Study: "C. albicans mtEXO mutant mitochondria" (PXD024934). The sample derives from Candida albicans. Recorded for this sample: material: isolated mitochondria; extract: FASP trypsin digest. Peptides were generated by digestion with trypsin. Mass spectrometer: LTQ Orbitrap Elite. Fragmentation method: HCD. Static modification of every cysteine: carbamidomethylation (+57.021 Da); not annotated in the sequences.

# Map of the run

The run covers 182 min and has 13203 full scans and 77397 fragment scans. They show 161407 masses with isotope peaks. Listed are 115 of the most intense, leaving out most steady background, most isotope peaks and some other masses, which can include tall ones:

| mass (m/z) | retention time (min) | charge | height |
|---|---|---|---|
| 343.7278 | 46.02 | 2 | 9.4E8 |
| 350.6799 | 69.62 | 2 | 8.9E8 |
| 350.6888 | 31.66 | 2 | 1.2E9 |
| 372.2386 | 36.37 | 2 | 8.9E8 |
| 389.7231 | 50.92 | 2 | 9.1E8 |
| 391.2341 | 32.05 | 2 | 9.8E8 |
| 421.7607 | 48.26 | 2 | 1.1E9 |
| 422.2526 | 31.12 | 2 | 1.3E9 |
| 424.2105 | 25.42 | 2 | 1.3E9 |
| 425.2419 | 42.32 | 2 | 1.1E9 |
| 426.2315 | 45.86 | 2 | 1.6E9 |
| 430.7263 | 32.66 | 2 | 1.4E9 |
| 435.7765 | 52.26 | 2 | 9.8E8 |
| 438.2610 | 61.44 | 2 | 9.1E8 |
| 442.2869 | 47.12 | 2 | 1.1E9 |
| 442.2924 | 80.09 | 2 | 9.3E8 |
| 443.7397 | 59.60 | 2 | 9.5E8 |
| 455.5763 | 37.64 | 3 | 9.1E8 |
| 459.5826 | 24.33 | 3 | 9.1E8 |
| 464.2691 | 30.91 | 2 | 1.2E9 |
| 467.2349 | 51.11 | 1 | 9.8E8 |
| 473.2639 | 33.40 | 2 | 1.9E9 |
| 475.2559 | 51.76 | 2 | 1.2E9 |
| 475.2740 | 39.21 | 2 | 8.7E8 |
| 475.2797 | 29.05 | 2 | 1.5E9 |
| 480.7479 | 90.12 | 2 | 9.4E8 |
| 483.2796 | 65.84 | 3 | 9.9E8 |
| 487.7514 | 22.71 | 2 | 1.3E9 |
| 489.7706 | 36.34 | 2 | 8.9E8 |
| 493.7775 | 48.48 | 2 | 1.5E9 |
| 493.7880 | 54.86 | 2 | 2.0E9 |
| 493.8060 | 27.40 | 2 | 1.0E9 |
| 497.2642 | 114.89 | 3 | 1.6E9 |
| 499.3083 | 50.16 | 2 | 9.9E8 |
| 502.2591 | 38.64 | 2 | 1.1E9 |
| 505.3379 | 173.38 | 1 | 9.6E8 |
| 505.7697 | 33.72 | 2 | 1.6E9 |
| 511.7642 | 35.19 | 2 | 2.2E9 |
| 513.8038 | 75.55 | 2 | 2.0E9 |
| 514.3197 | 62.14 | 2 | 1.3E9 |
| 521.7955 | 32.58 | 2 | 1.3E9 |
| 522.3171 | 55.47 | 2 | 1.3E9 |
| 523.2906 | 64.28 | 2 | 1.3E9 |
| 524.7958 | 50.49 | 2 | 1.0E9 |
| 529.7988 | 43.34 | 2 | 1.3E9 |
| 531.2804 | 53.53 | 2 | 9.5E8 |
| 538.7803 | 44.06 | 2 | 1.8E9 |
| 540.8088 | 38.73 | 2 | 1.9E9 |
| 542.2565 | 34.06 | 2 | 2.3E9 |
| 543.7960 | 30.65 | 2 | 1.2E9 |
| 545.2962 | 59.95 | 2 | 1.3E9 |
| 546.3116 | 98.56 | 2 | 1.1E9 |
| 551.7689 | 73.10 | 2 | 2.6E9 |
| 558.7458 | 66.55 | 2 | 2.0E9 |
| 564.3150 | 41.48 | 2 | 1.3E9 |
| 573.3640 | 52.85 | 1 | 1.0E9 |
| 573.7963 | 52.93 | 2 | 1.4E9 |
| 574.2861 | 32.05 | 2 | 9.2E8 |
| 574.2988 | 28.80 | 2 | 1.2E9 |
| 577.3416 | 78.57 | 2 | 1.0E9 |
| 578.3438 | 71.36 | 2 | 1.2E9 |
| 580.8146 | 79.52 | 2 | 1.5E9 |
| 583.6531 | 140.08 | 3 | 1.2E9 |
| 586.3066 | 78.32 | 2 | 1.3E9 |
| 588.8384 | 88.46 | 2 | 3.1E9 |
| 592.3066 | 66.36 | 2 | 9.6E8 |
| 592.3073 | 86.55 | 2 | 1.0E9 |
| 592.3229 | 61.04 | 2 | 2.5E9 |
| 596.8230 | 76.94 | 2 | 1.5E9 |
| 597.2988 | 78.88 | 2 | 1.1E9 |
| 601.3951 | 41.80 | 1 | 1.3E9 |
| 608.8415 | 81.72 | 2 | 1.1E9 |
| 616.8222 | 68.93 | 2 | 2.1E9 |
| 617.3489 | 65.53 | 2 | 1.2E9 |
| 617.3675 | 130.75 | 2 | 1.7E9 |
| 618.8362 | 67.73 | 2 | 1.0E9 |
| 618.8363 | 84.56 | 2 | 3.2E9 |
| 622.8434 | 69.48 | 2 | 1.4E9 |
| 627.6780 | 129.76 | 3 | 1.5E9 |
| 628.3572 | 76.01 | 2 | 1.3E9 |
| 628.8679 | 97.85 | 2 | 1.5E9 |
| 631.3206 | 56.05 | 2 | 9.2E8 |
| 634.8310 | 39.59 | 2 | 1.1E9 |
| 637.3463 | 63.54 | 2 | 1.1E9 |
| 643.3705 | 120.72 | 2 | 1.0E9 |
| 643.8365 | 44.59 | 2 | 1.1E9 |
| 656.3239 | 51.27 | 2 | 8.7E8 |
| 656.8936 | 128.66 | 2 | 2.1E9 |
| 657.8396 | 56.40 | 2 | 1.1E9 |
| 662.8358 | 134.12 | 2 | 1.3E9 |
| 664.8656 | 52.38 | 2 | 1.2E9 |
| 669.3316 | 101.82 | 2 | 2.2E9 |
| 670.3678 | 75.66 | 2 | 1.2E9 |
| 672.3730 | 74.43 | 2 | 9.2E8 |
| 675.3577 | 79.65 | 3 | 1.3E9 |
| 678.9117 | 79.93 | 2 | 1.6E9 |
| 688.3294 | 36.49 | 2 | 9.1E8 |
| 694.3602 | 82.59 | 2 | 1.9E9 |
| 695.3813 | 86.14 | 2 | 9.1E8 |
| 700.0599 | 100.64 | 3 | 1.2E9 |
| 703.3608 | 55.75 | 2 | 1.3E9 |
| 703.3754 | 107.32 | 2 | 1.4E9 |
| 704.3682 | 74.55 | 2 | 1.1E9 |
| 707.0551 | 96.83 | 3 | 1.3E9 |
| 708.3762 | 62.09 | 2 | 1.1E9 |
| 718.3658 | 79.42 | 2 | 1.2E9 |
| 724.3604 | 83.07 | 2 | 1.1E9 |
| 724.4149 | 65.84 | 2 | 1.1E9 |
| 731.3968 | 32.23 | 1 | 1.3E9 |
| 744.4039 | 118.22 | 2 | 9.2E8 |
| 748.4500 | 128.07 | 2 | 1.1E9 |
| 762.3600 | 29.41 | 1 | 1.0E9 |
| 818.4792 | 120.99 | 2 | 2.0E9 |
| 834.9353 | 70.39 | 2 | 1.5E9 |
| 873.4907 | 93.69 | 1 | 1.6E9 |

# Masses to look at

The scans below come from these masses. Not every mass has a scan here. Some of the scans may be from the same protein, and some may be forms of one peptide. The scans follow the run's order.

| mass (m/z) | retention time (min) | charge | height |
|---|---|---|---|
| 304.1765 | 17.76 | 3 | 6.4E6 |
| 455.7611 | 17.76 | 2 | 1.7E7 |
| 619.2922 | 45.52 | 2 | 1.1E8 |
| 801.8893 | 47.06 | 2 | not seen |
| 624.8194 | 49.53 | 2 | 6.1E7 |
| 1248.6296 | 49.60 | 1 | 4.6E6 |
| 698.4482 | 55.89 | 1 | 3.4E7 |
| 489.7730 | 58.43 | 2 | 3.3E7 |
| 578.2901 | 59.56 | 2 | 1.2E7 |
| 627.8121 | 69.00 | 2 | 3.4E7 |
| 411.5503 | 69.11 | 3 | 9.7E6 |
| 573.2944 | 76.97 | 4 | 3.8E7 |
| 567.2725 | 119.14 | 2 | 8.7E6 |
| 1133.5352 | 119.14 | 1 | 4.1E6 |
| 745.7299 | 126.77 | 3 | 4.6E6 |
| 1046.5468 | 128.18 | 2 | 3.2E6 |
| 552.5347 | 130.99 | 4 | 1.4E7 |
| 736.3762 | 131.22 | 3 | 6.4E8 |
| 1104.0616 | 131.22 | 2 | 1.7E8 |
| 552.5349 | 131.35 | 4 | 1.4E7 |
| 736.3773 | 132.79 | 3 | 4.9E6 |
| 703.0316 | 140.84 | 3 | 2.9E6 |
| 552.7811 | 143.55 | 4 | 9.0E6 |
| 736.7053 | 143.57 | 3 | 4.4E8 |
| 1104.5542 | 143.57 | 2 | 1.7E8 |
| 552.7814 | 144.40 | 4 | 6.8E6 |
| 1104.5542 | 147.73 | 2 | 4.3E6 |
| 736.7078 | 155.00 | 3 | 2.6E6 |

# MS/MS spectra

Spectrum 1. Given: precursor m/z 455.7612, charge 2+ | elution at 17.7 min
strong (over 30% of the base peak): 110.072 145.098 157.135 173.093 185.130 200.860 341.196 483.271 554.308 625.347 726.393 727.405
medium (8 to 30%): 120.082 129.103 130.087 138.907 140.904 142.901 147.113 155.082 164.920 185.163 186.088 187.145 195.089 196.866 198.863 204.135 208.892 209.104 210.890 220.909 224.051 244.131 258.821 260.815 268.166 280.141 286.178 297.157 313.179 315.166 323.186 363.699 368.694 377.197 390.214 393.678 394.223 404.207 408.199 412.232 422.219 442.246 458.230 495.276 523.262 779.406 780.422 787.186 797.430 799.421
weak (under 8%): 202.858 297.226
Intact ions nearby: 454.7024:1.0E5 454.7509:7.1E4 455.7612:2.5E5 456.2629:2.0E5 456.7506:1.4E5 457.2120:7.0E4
Possible peptides: {"LATAAAAHGK": "99%"}
Peak annotations:
a2 157.135
imm H 110.072
b2 185.130
y8 726.393
y6 554.308
y7 625.347
int(AT) 173.093
int(AT-CO) 145.098
y3 341.196
y5 483.271
y9 797.430
y4 412.232
y1-H2O 129.103
y2 204.135
int(AH) 209.104
int(ATA) 244.131
y8++ 363.699
y3-H2O 323.186
b3-H2O 268.166
y1 147.113
int(HG) 195.089
y9-H2O++ 390.214
y1-NH3 130.087
int(ATAA) 315.166
b3 286.178
y7++ 313.179
int(AT-H2O) 155.082
y4-H2O 394.223
int(AAH) 280.141

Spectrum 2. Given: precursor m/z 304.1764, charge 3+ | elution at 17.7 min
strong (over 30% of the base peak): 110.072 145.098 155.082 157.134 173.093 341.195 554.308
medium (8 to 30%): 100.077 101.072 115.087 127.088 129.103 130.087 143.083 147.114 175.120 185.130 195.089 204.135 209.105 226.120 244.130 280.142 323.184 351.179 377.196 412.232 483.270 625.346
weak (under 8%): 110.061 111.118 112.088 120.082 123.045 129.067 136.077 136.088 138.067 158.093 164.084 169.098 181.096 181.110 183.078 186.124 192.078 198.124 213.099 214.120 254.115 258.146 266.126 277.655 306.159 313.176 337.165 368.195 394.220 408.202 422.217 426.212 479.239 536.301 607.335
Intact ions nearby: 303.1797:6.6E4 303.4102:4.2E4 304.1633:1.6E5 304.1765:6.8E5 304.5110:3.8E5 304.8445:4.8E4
The same neutral mass as scan 1, at another charge and at about the same time. Shared peaks include scan 1's y1, y2, y3, y4, y5, y6, y7 and y7++.
Possible peptides: {"LATAAAAHGK": "99%"}
Peak annotations:
int(AT-CO) 145.098
imm H 110.072
y6 554.308
a2 157.134
y3 341.195
int(AT) 173.093
int(AT-H2O) 155.082
y5 483.270
y7 625.346
y2 204.135
y4 412.232
y3-H2O 323.184
int(AA-CO) 115.087
b2 185.130
y1-H2O 129.103
int(AAAH) 351.179
int(ATA-H2O) 226.120
int(AH) 209.105
int(HG) 195.089
int(AA) 143.083
y1 147.114
int(AAH) 280.142
y1-NH3 130.087
int(ATA) 244.130
y4-H2O 394.220
int(AH-CO) 181.110
y6++ 277.655
int(AAA) 214.120
y7++ 313.176
int(AAHG) 337.165
int(AHG) 266.126
y2-H2O 186.124

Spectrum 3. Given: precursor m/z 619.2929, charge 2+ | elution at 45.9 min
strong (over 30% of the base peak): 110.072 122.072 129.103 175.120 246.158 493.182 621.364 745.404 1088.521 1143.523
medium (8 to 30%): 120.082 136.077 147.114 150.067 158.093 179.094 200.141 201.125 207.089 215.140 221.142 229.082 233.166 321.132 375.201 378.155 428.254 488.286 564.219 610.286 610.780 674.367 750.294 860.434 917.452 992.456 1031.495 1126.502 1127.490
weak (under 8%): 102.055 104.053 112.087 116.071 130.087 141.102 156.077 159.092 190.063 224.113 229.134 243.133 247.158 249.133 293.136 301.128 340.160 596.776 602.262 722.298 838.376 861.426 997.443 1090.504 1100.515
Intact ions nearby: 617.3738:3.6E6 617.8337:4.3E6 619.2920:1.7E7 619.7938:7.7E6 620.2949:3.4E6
Possible peptides: unassigned

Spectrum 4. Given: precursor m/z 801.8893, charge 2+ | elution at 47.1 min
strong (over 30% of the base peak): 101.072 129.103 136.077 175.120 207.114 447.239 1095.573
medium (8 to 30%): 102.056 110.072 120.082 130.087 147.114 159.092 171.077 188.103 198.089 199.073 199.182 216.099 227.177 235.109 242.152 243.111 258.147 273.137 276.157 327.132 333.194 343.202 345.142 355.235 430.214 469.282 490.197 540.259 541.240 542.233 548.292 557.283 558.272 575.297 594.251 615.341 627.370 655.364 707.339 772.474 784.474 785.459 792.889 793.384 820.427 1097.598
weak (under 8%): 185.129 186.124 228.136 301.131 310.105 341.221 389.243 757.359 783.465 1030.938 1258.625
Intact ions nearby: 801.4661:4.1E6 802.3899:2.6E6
Possible peptides: {"QSEYPETHELIEK": "99%"}
Peak annotations:
imm Y 136.077
y9 1095.573
y1-H2O 129.103
a1 101.072
y1 147.114
imm H 110.072
b2 216.099
b3-H2O 327.132
b3 345.142
y2-H2O 258.147
int(PETHEL) 707.339
y9++ 548.292
imm E 102.056
b2-H2O 198.089
parent-NH3++ 793.384
int(PETHE) 594.251
y1-NH3 130.087
b2-NH3 199.073
parent-H2O++ 792.889
a2 188.103
b4-H2O 490.197
y2 276.157
y3 389.243
y10 1258.625

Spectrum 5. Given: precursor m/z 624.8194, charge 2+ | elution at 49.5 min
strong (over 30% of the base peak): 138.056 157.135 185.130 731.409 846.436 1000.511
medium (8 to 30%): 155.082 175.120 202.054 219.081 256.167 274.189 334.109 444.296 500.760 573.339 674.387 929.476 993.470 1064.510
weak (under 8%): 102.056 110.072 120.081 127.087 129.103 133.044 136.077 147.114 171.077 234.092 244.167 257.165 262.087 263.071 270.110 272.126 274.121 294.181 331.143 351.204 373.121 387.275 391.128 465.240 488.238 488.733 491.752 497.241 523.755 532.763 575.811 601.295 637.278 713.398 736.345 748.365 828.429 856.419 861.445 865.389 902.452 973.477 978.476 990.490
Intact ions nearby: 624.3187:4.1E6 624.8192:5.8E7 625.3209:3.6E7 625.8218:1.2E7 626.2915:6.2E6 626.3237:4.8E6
Possible peptides: {"AIAM[Oxidation]DGTEGLVR": "99%"}
Peak annotations:
a2 157.135
y8 846.436
b2 185.130
y7 731.409
y10-CH4SO 1000.511
y10 1064.510
y1 175.120
y10-CH4SO++ 500.760
y4 444.296
int(AM[Oxidation]) 219.081
b3 256.167
y9-CH4SO 929.476
y5 573.339
y9 993.470
y6 674.387
y2 274.189
int(AM[Oxidation]D) 334.109
int(M[Oxidation]D) 263.071
y9++ 497.241
y8-H2O 828.429
y9-H2O++ 488.238
y2-NH3 257.165
y9-CH4SO++ 465.240
y10++ 532.763
int(AM[Oxidation]DG) 391.128
y3 387.275
y7-H2O 713.398
imm E 102.056
y10-H2O++ 523.755

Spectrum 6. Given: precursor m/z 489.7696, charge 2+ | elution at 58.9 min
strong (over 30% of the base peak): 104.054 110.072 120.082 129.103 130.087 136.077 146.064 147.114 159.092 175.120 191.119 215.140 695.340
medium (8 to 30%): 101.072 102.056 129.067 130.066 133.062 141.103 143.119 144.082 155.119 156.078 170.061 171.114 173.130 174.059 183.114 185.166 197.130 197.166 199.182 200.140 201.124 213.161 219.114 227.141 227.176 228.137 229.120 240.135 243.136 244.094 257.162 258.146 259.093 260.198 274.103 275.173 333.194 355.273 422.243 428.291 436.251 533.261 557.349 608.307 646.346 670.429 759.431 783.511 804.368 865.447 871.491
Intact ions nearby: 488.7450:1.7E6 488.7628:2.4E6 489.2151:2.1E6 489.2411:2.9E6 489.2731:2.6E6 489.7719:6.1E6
Possible peptides: {"LGLSGEFQK": "99%"}
Peak annotations:
y1-H2O 129.103
imm F 120.082
y1 147.114
y1-NH3 130.087
y6 695.340
y2-NH3 258.146
imm Q 101.072
y8 865.447
b2 171.114
y2 275.173
a2 143.119
imm E 102.056
y5 608.307
y2-H2O 257.162
y3 422.243
int(SGE) 274.103

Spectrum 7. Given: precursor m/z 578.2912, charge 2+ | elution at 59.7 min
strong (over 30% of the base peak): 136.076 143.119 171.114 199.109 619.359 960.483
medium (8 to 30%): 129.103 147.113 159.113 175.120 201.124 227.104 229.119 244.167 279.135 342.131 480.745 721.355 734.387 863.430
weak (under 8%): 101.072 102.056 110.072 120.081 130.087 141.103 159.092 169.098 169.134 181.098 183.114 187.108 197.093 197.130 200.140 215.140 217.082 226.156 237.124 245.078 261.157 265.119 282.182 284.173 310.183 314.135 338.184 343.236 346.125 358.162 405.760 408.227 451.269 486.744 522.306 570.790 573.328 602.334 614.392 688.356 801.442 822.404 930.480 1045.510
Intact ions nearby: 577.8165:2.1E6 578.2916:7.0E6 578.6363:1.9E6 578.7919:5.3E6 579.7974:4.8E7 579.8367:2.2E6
Possible peptides: {"LGYTPTDFNK": "99%"}
Peak annotations:
b2 171.114
imm Y 136.076
a2 143.119
y1-H2O 129.103
y6 721.355
y1 147.113
imm F 120.081
y1-NH3 130.087
int(PTD) 314.135
y7 822.404
y3 408.227
y2 261.157

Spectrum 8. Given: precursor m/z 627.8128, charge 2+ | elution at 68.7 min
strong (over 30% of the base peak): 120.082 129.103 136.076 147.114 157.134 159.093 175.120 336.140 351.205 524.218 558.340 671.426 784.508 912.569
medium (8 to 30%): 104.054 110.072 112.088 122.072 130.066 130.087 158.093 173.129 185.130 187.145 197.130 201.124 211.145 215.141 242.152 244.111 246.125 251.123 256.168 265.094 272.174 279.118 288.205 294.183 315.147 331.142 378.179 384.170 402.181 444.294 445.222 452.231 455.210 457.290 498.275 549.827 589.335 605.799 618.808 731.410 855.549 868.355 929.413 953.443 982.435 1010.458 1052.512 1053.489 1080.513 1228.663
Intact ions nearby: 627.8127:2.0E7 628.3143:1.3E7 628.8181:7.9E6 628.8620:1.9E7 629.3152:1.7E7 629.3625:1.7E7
Against scan 5, the neutral mass is about 5.99 Da heavier. Recurring here: scan 5's b2, b3, y1, y4 and y7.
Possible peptides: {"AIAMDGTEGLVR with a sodium ion in place of a proton (+21.982 Da) (unlocalised)": "90%"}
Peak annotations:
y1 175.120
a2 157.134
b5 524.218
a11 1052.512
b2 185.130
y7 731.410
y4 444.294
parent-H2O++ 618.808
imm R-NH3 112.088
b11 1080.513
y1-NH3 158.093
y9-NH3 982.435
b3 256.168
imm M 104.054
b9 868.355

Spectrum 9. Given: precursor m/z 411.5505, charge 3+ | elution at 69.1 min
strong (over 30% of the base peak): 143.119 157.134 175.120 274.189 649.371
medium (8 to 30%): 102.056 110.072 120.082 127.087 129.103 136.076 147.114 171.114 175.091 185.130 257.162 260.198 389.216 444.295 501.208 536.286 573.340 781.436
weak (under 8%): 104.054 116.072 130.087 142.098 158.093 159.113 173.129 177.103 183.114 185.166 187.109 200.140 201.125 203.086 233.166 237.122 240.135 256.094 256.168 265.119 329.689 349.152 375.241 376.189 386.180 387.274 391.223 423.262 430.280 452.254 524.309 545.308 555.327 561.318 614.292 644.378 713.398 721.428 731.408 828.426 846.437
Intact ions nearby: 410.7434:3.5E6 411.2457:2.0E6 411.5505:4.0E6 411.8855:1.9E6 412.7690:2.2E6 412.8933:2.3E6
Relative to scan 5, the neutral mass is about 15.99 Da lighter. The peaks in common include that scan's b3, y1, y2, y3, y4, y5, y7 and y8.
Possible peptides: {"AIAMDGTEGLVR": "99%"}
Peak annotations:
y2 274.189
y1 175.120
a2 157.134
y4 444.295
b2 185.130
y2-NH3 257.162
y5 573.340
imm E 102.056
y1-NH3 158.093
y8 846.437
y8-H2O 828.426
imm M 104.054
y7 731.408
b3 256.168
y5-H2O 555.327
y3 387.274
y7-H2O 713.398

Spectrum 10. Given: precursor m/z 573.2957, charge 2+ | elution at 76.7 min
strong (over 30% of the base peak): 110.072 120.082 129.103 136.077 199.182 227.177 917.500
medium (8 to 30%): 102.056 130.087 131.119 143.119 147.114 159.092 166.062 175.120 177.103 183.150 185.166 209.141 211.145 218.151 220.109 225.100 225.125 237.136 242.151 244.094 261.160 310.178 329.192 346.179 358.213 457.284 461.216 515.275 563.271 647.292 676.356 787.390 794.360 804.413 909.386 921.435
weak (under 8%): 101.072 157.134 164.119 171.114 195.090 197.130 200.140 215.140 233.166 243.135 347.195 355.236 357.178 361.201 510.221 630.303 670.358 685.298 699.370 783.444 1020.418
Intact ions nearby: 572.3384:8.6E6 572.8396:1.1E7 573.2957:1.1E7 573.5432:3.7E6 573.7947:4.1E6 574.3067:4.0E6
Possible peptides: {"GLENVDWPGR as its M+3 isotope": "55%", "KAFITCYNK as its M+1 isotope": "10%"}
Peak annotations (top candidate):
a2 143.119
parent-NH3++ 563.271
y1 175.120
imm W 159.092
imm E 102.056
y3 329.192
y4 515.275
b2 171.114
y5 630.303

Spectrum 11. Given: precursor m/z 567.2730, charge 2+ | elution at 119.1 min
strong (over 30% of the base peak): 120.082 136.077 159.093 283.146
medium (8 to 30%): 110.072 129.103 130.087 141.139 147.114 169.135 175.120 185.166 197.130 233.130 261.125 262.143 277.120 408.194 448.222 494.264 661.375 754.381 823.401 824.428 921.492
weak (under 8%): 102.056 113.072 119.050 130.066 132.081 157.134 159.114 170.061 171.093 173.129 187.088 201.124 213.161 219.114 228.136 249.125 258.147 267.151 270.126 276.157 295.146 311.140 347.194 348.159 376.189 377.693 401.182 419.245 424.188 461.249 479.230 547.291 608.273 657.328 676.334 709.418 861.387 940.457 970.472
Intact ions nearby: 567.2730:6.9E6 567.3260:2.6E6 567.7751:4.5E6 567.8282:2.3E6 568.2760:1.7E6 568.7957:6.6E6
Possible peptides: {"YFFEVWDK": "99%"}
Peak annotations:
imm Y 136.077
imm W 159.093
imm F 120.082
a2 283.146
int(FE) 277.120
y3 448.222
y1 147.114
y1-H2O 129.103
y6 823.401
y2 262.143
y1-NH3 130.087
y4 547.291
b2 311.140
int(FEV) 376.189
y5 676.334
int(FE-CO) 249.125
int(FF-CO) 267.151
int(FFE) 424.188
int(FF) 295.146
y7 970.472
imm E 102.056
int(VWD) 401.182

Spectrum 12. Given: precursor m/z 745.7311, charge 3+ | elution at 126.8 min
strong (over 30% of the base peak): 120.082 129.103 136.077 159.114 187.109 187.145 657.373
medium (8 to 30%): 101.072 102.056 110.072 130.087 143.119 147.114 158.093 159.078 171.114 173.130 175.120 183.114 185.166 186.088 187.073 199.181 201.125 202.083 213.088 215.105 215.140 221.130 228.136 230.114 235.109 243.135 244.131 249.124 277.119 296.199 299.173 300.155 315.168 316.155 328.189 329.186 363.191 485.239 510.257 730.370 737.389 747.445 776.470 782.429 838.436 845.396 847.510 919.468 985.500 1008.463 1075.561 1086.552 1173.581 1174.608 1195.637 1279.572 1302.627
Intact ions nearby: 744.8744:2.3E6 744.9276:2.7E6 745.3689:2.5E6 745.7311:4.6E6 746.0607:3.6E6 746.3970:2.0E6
Possible peptides: {"DAINALNSLQSNFASIEATKK": "90%"}
Peak annotations:
imm F 120.082
y1-H2O 129.103
b2 187.073
y1 147.114
imm E 102.056
b3 300.155
a2 159.078
imm Q 101.072
y11 1195.637
y1-NH3 130.087
b5 485.239
Apparently also in the isolation window: SVESTFTNLFSEK (2+, m/z 744.87): b2 187.109, b3 316.155, y3 363.191, y4 510.257, y6 737.389, y7 838.436, y8 985.500, y9 1086.552, y10 1173.581, y11 1302.627

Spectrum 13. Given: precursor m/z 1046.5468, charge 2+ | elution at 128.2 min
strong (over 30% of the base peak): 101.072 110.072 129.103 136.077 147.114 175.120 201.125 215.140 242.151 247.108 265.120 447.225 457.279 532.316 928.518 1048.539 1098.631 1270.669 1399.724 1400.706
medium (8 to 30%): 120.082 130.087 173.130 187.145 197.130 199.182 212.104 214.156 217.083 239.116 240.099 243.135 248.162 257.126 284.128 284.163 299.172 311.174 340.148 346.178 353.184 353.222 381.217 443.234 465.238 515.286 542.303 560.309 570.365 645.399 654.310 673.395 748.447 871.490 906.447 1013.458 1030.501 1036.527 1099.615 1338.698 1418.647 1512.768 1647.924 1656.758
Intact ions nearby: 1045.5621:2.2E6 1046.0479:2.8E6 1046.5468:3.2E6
Possible peptides: {"QLGVSSLEFVDTEDLPNVK as its M+2 isotope": "80%"}
Peak annotations:
y4 457.279
y1-H2O 129.103
y1 147.114
a1 101.072
b2 242.151
y5 570.365
imm F 120.082
b4-NH3 381.217
a2 214.156
parent-H2O++ 1036.527
b3 299.172
y1-NH3 130.087
y9 1030.501

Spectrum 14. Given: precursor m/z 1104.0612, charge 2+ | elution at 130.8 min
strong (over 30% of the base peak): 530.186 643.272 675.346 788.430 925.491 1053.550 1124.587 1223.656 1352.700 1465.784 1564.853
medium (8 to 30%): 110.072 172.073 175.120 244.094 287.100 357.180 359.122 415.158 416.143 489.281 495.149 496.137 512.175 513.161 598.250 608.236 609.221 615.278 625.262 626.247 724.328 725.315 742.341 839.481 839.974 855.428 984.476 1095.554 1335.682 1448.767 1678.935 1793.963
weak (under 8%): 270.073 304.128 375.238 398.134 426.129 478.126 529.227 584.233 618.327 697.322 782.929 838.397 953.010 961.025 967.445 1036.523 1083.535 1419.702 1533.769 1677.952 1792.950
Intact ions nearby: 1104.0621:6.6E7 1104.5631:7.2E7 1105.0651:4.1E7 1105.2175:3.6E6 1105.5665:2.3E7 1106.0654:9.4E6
Possible peptides: {"NGDQDLVLEVAQHLGENTVR": "99%"}
Peak annotations:
y13 1465.784
y10 1124.587
y12 1352.700
y6 675.346
y11 1223.656
y8 925.491
b5 530.186
y14 1564.853
y9 1053.550
y7 788.430
b6 643.272
b7 742.341
b6-NH3 626.247
y1 175.120
y4 489.281
b7-NH3 725.315
b5-NH3 513.161
b3 287.100
b5-H2O 512.175
b2 172.073
parent-NH3++ 1095.554
int(DQ) 244.094
b4 415.158
b6-H2O 625.262
a6 615.278
int(GDQD) 416.143
int(QDL) 357.180
b8 855.428
y12-NH3 1335.682
b9 984.476
y13-NH3 1448.767
int(DQD) 359.122
y15++ 839.481
imm H 110.072
b7-H2O 724.328
b8-NH3 838.397
b9-NH3 967.445
y15 1677.952
b3-NH3 270.073
b10 1083.535
y5 618.327
y9-NH3 1036.523
b4-NH3 398.134
b13 1419.702
y3 375.238
y14++ 782.929
y17++ 961.025

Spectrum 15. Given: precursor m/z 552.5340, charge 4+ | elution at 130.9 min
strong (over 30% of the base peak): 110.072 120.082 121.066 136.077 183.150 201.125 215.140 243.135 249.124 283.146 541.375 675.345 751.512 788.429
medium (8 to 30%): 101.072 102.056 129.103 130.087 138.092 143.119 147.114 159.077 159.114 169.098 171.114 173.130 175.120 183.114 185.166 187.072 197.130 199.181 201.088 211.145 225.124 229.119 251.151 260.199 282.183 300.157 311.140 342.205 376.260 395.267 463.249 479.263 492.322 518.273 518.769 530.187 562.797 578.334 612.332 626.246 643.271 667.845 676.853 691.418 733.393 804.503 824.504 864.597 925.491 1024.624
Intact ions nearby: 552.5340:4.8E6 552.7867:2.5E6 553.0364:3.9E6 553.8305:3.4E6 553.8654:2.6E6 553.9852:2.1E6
Same neutral mass as scan 14, at another charge and at about the same time. Shared peaks include scan 14's b5, b6, y1, y6, y7 and y8.
Possible peptides: {"NGDQDLVLEVAQHLGENTVR": "99%"}
Peak annotations:
y6 675.345
imm H 110.072
y7 788.429
y8 925.491
imm E 102.056
int(EVA) 300.157
y8++ 463.249
y1 175.120
b5 530.187
y10++ 562.797
y12++ 676.853
y11++ 612.332
y13++ 733.393
b6 643.271
y9-NH3++ 518.769
imm Q 101.072
y12-H2O++ 667.845
int(VLE) 342.205
b6-NH3 626.246
y9-H2O++ 518.273

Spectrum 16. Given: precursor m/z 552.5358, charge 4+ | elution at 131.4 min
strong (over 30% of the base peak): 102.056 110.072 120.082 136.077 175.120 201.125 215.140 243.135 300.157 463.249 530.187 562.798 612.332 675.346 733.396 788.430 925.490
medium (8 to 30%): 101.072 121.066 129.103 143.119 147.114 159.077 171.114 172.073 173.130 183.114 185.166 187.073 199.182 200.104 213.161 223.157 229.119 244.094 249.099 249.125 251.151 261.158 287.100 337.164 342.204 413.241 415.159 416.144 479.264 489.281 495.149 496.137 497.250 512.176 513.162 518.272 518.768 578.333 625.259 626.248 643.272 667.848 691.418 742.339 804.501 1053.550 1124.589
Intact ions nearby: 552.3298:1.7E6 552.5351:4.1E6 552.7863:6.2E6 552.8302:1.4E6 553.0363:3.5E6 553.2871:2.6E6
Same neutral mass as scan 14, in a different charge state. Shared peaks include scan 14's b7, y1, y4, y6, y7, y8, y9 and y10.
Possible peptides: {"NGDQDLVLEVAQHLGENTVR": "99%"}
Peak annotations:
y6 675.346
y7 788.430
imm H 110.072
y8 925.490
int(LE) 243.135
y8++ 463.249
y11++ 612.332
y10++ 562.798
b5 530.187
int(LE-CO) 215.140
int(TV) 201.125
y13++ 733.396
y1 175.120
imm E 102.056
int(EVA) 300.157
b6 643.272
imm Q 101.072
int(GE) 187.073
y9-NH3++ 518.768
y12-H2O++ 667.848
int(DL) 229.119
y9-H2O++ 518.272
b6-NH3 626.248
int(VLE) 342.204
int(LV-CO) 185.166
y9 1053.550
int(AQH) 337.164
y4 489.281
int(DQ) 244.094
int(TV-CO) 173.130
int(GE-CO) 159.077
y10 1124.589
b3 287.100
b5-NH3 513.162
b2 172.073
int(TV-H2O) 183.114
int(VA) 171.114
int(AQ) 200.104
int(HL) 251.151
b7 742.339
int(LV) 213.161
b6-H2O 625.259
int(VA-CO) 143.119
b5-H2O 512.176
int(HL-CO) 223.157
int(LEVA) 413.241
int(GDQD) 416.144
b4 415.159

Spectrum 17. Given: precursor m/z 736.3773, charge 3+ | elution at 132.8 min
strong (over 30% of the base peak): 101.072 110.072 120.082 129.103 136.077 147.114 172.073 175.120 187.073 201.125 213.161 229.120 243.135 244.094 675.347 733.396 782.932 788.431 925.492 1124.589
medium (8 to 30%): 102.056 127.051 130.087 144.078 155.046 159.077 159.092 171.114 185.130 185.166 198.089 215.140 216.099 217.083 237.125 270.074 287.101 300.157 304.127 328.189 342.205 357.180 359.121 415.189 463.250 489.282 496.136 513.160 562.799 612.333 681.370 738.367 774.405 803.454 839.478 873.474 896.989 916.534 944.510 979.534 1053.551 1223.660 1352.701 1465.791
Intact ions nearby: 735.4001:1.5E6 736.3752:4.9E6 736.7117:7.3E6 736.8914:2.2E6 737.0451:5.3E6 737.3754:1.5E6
Same neutral mass as scan 14, in a different charge state, but 2 min later. Recurring here: scan 14's y8, y9, y10, y11, y12, y13, y14++ and y15++.
Possible peptides: {"NGDQDLVLEVAQHLGENTVR": "99%"}
Peak annotations:
y6 675.347
y7 788.431
y13++ 733.396
b2 172.073
y8 925.492
y10 1124.589
int(DL) 229.120
y1 175.120
int(GE) 187.073
y14++ 782.932
int(LE) 243.135
imm H 110.072
imm Q 101.072
int(TV) 201.125
int(LV) 213.161
int(DQ) 244.094
b3 287.101
y9 1053.551
imm E 102.056
int(VLE) 342.205
y12 1352.701
int(LE-CO) 215.140
y11++ 612.333
int(LV-CO) 185.166
b3-NH3 270.074
y11 1223.660
a2 144.078
int(GE-CO) 159.077
y8++ 463.250
y13 1465.791
int(EVA) 300.157
y10++ 562.799
y15++ 839.478
int(DQD) 359.121
y16++ 896.989
int(DLV) 328.189
y4 489.282
int(VA) 171.114
int(QDL) 357.180
int(NT) 216.099
b2-NH3 155.046
b5-NH3 513.160
int(NT-H2O) 198.089

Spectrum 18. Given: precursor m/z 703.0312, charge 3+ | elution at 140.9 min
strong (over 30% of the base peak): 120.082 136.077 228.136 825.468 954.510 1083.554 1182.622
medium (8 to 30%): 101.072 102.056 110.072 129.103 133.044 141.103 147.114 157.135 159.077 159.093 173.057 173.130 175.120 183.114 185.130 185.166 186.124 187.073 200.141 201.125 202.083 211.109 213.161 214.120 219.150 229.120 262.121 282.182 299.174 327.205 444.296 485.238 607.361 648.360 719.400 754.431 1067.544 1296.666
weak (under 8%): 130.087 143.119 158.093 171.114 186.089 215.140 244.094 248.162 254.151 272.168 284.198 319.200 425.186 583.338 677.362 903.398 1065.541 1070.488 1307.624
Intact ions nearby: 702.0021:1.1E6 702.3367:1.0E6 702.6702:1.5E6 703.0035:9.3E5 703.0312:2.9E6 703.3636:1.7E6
Relative to scan 12, this peptide measures about 128.10 Da lighter. Shared peaks include that scan's b2, b5 and y1. Shifted by that mass: that scan's y11 to 1067.544 (y10 here).
Possible peptides: {"DAINALNSLQSNFASIEATK": "90%"}
Peak annotations:
imm F 120.082
y1-H2O 129.103
y1 147.114
y7 719.400
imm Q 101.072
b2 187.073
y6 648.360
a2 159.077
y10 1067.544
b5 485.238
imm E 102.056
y1-NH3 130.087
y2 248.162
y3 319.200

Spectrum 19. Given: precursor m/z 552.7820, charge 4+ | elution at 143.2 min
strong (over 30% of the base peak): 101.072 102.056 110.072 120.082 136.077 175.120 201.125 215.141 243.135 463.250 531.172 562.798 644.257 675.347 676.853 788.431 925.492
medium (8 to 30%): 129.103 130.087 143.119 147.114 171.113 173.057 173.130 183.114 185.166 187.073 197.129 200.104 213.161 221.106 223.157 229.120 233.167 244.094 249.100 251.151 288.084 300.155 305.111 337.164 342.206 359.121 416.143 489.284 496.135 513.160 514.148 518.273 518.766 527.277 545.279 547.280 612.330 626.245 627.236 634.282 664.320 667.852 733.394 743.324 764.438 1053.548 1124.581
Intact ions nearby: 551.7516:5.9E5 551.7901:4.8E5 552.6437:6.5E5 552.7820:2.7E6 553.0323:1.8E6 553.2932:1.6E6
Against scan 16, this peptide measures about 0.98 Da heavier. Shared peaks include scan 16's y7, y8, y8++, y9, y10, y10++, y11++ and y13++. Shifted by that mass: that scan's b2 to 173.057, b3 to 288.084, b4 to 416.143, b5 to 531.172, b6 to 644.257.
Possible peptides: {"N[Deamidated]GDQDLVLEVAQHLGENTVR": "95%"}
Peak annotations:
y6 675.347
imm H 110.072
y7 788.431
y8 925.492
int(LE) 243.135
imm E 102.056
y8++ 463.250
y1 175.120
b5 531.172
int(LE-CO) 215.141
b6 644.257
int(TV) 201.125
y12++ 676.853
y10++ 562.798
imm Q 101.072
y11++ 612.330
y13++ 733.394
y9-NH3++ 518.766
b4 416.143
int(DL) 229.120
b3 288.084
b5-H2O 513.160
y4 489.284
int(TV-H2O) 183.114
b7 743.324
y9-H2O++ 518.273
y12-H2O++ 667.852
int(VLE) 342.206
int(HL) 251.151
int(TV-CO) 173.130
y10 1124.581
int(DQ) 244.094
y9 1053.548
b5-NH3 514.148
int(LV-CO) 185.166
int(AQH) 337.164
int(VA) 171.113
int(AQ) 200.104
int(DQD) 359.121
int(VA-CO) 143.119
b6-NH3 627.236
int(HL-CO) 223.157
int(EVA) 300.155
y9++ 527.277
b6-H2O 626.245
int(GE) 187.073
int(LV) 213.161
b2 173.057

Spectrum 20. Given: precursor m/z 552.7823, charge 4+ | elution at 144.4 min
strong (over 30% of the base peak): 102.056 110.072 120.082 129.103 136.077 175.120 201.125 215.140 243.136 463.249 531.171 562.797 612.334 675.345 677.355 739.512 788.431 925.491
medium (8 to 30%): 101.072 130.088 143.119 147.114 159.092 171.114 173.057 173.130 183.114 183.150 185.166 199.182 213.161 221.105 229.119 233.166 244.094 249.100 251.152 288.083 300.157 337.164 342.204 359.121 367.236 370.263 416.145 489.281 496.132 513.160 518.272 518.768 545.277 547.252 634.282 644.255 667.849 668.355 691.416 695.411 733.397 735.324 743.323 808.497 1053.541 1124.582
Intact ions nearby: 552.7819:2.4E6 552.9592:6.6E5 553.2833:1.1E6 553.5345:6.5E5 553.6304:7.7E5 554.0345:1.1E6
Same precursor as scan 19. The peaks in common include scan 19's y7, y8, y8++, y9, y10, y10++, y11++ and y13++.
Possible peptides: {"N[Deamidated]GDQDLVLEVAQHLGENTVR": "98%"}
Peak annotations:
y6 675.345
imm H 110.072
y7 788.431
y1 175.120
y8 925.491
imm E 102.056
y8++ 463.249
int(TV) 201.125
int(LE) 243.136
b5 531.171
int(LE-CO) 215.140
y11++ 612.334
y10++ 562.797
b6 644.255
imm Q 101.072
b4 416.145
b7 743.323
y9-NH3++ 518.768
y13++ 733.397
int(TV-CO) 173.130
int(TV-H2O) 183.114
y9-H2O++ 518.272
int(DL) 229.119
int(EVA) 300.157
y4 489.281
int(LV-CO) 185.166
b3 288.083
y12-H2O++ M+1 668.355
y12-H2O++ 667.849
int(AQH) 337.164
int(LV) 213.161
int(VLE) 342.204
int(DQ) 244.094
int(HL) 251.152
b5-H2O 513.160
y9 1053.541
int(DQD) 359.121
y10 1124.582
int(VA-CO) 143.119
int(VA) 171.114
b2 173.057

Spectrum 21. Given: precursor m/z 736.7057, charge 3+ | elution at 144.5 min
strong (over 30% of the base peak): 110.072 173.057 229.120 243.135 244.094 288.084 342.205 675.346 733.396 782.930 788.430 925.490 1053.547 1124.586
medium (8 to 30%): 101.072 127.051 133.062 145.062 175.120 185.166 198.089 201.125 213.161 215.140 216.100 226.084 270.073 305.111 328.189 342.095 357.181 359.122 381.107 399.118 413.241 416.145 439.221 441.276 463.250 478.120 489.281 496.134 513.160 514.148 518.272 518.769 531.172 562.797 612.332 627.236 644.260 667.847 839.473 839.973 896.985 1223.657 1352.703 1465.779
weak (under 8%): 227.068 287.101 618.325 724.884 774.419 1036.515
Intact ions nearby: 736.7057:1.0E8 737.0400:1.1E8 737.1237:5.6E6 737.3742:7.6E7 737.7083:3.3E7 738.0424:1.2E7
Same neutral mass as scan 19, in a different charge state. The peaks in common include that scan's y7, y8, y8++, y9, y10, y10++, y11++ and y13++.
Possible peptides: {"N[Deamidated]GDQDLVLEVAQHLGENTVR": "98%"}
Peak annotations:
y6 675.346
y13++ 733.396
y8 925.490
y7 788.430
b3 288.084
y10 1124.586
b2 173.057
y14++ 782.930
int(LE) 243.135
imm H 110.072
int(DQ) 244.094
int(DL) 229.120
int(VLE) 342.205
y9 1053.547
int(LV) 213.161
b5 531.172
a2 145.062
imm Q 101.072
y1 175.120
y8++ 463.250
y11++ 612.332
y11 1223.657
b4 416.145
int(DLV) 328.189
y10++ 562.797
y16++ 896.985
int(DQD) 359.122
int(LV-CO) 185.166
y12 1352.703
int(TV) 201.125
b3-H2O 270.073
y15++ M+1 839.973
y4 489.281
b5-H2O 513.160
y9-NH3++ 518.769
b5-NH3 514.148
int(NT-H2O) 198.089
y15++ 839.473
b4-NH3 399.118
y13 1465.779
b6 644.260
y12-H2O++ 667.847
int(QDL) 357.181
int(LE-CO) 215.140
int(DLVL) 441.276
int(NT) 216.100
y9-H2O++ 518.272
int(LEVA) 413.241
b6-NH3 627.236
y14-NH3++ 774.419
y9-NH3 1036.515
y13-NH3++ 724.884
y5 618.325

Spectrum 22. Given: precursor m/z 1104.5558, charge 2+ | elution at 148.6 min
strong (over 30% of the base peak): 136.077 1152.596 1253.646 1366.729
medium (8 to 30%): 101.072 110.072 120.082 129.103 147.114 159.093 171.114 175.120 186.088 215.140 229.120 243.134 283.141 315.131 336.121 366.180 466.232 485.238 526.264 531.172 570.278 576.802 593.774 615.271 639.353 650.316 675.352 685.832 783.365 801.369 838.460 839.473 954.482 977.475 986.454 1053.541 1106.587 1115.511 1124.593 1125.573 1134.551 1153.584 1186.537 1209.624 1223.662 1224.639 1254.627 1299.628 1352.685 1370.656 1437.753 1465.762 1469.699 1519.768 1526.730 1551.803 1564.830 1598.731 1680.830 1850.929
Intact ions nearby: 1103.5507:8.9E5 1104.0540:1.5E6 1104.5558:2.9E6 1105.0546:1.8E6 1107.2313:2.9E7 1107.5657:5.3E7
Same neutral mass as scan 21, in a different charge state, but 4 min later. The peaks in common include scan 21's y1, y6, y9, y10, y11, y12, y13 and y15++.
Possible peptides: {"N[Deamidated]GDQDLVLEVAQHLGENTVR": "80%"}
Peak annotations:
y15++ 839.473
y10 1124.593
y13 1465.762
y1 175.120
y12 1352.685
imm H 110.072
y10-H2O 1106.587
y6 675.352
b5 531.172
imm Q 101.072
y9 1053.541
y11 1223.662
y14 1564.830

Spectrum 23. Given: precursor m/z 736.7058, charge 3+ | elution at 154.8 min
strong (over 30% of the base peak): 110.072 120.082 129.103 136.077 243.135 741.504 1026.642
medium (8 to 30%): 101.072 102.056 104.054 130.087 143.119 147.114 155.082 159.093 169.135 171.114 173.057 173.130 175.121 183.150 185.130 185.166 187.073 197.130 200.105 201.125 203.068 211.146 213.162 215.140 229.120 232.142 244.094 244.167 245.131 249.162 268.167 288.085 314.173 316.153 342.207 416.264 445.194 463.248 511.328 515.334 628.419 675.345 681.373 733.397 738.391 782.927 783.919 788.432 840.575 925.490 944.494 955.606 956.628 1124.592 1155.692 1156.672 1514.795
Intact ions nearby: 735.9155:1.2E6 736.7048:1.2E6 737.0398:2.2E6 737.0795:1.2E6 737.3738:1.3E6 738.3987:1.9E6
Same precursor as scan 21, but 10 min later. Shared peaks include scan 21's y1, y6, y7, y8, y8++, y10, y13++ and y14++.
Possible peptides: {"N[Deamidated]GDQDLVLEVAQHLGENTVR": "85%"}
Peak annotations:
imm H 110.072
y1 175.121
y13++ 733.397
y6 675.345
imm Q 101.072
y8 925.490
imm E 102.056
y14++ 782.927
y7 788.432
b2 173.057
y10 1124.592
b3 288.085
y8++ 463.248

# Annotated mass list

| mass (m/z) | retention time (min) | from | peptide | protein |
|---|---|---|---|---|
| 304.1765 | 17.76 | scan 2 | LATAAAAHGK | ATP2 |
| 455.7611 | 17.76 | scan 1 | LATAAAAHGK | ATP2 |
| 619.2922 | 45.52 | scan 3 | unknown | - |
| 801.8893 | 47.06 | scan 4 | QSEYPETHELIEK | a variant or close relative of MET7 |
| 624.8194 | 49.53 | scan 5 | AIAM[Oxidation]DGTEGLVR | ATP2 |
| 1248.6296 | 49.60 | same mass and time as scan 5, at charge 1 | AIAM[Oxidation]DGTEGLVR | ATP2 |
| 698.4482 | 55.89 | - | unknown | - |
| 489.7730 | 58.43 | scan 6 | LGLSGEFQK | MET7 |
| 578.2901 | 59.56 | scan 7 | LGYTPTDFNK | MET7 |
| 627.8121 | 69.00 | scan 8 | AIAMDGTEGLVR plus a sodium ion in place of a proton (+21.982 Da), site not determined | ATP2 |
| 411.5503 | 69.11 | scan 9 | AIAMDGTEGLVR | ATP2 |
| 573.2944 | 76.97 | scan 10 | GLENVDWPGR as its M+3 isotope (uncertain) | MET7, if the peptide is right |
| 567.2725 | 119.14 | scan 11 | YFFEVWDK | MET7 |
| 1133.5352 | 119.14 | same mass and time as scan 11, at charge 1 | YFFEVWDK | MET7 |
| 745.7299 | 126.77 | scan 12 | DAINALNSLQSNFASIEATKK | MET7 |
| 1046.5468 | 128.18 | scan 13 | QLGVSSLEFVDTEDLPNVK as its M+2 isotope (uncertain) | MET7, if the peptide is right |
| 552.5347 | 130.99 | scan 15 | NGDQDLVLEVAQHLGENTVR | ATP2 |
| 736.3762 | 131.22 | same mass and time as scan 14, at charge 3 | NGDQDLVLEVAQHLGENTVR | ATP2 |
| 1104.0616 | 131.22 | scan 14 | NGDQDLVLEVAQHLGENTVR | ATP2 |
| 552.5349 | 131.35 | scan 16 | NGDQDLVLEVAQHLGENTVR | ATP2 |
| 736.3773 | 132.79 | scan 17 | NGDQDLVLEVAQHLGENTVR | ATP2 |
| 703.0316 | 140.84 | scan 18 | DAINALNSLQSNFASIEATK | MET7 |
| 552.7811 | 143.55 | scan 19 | N[Deamidated]GDQDLVLEVAQHLGENTVR | ATP2 |
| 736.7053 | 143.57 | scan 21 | N[Deamidated]GDQDLVLEVAQHLGENTVR | ATP2 |
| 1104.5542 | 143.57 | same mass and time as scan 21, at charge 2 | N[Deamidated]GDQDLVLEVAQHLGENTVR | ATP2 |
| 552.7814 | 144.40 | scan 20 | N[Deamidated]GDQDLVLEVAQHLGENTVR | ATP2 |
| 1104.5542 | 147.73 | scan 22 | N[Deamidated]GDQDLVLEVAQHLGENTVR (uncertain) | ATP2, if the peptide is right |
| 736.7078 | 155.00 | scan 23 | N[Deamidated]GDQDLVLEVAQHLGENTVR | ATP2 |

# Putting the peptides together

- Scans 1, 2, 5, 8, 9, 14, 15, 16, 17, 19, 20, 21 and 23: 3 peptides of ATP synthase subunit beta (ATP2, A0A1D8PKZ9). These scans cover residues 29-38 and 67-98 of its 504 residues. Scan 22 may belong here too.
- Scans 4, 6, 7, 11, 12 and 18: 6 peptides of Folylpolyglutamate synthase (MET7, Q9Y893) or of its close relatives. Scans 10 and 13 may belong here too.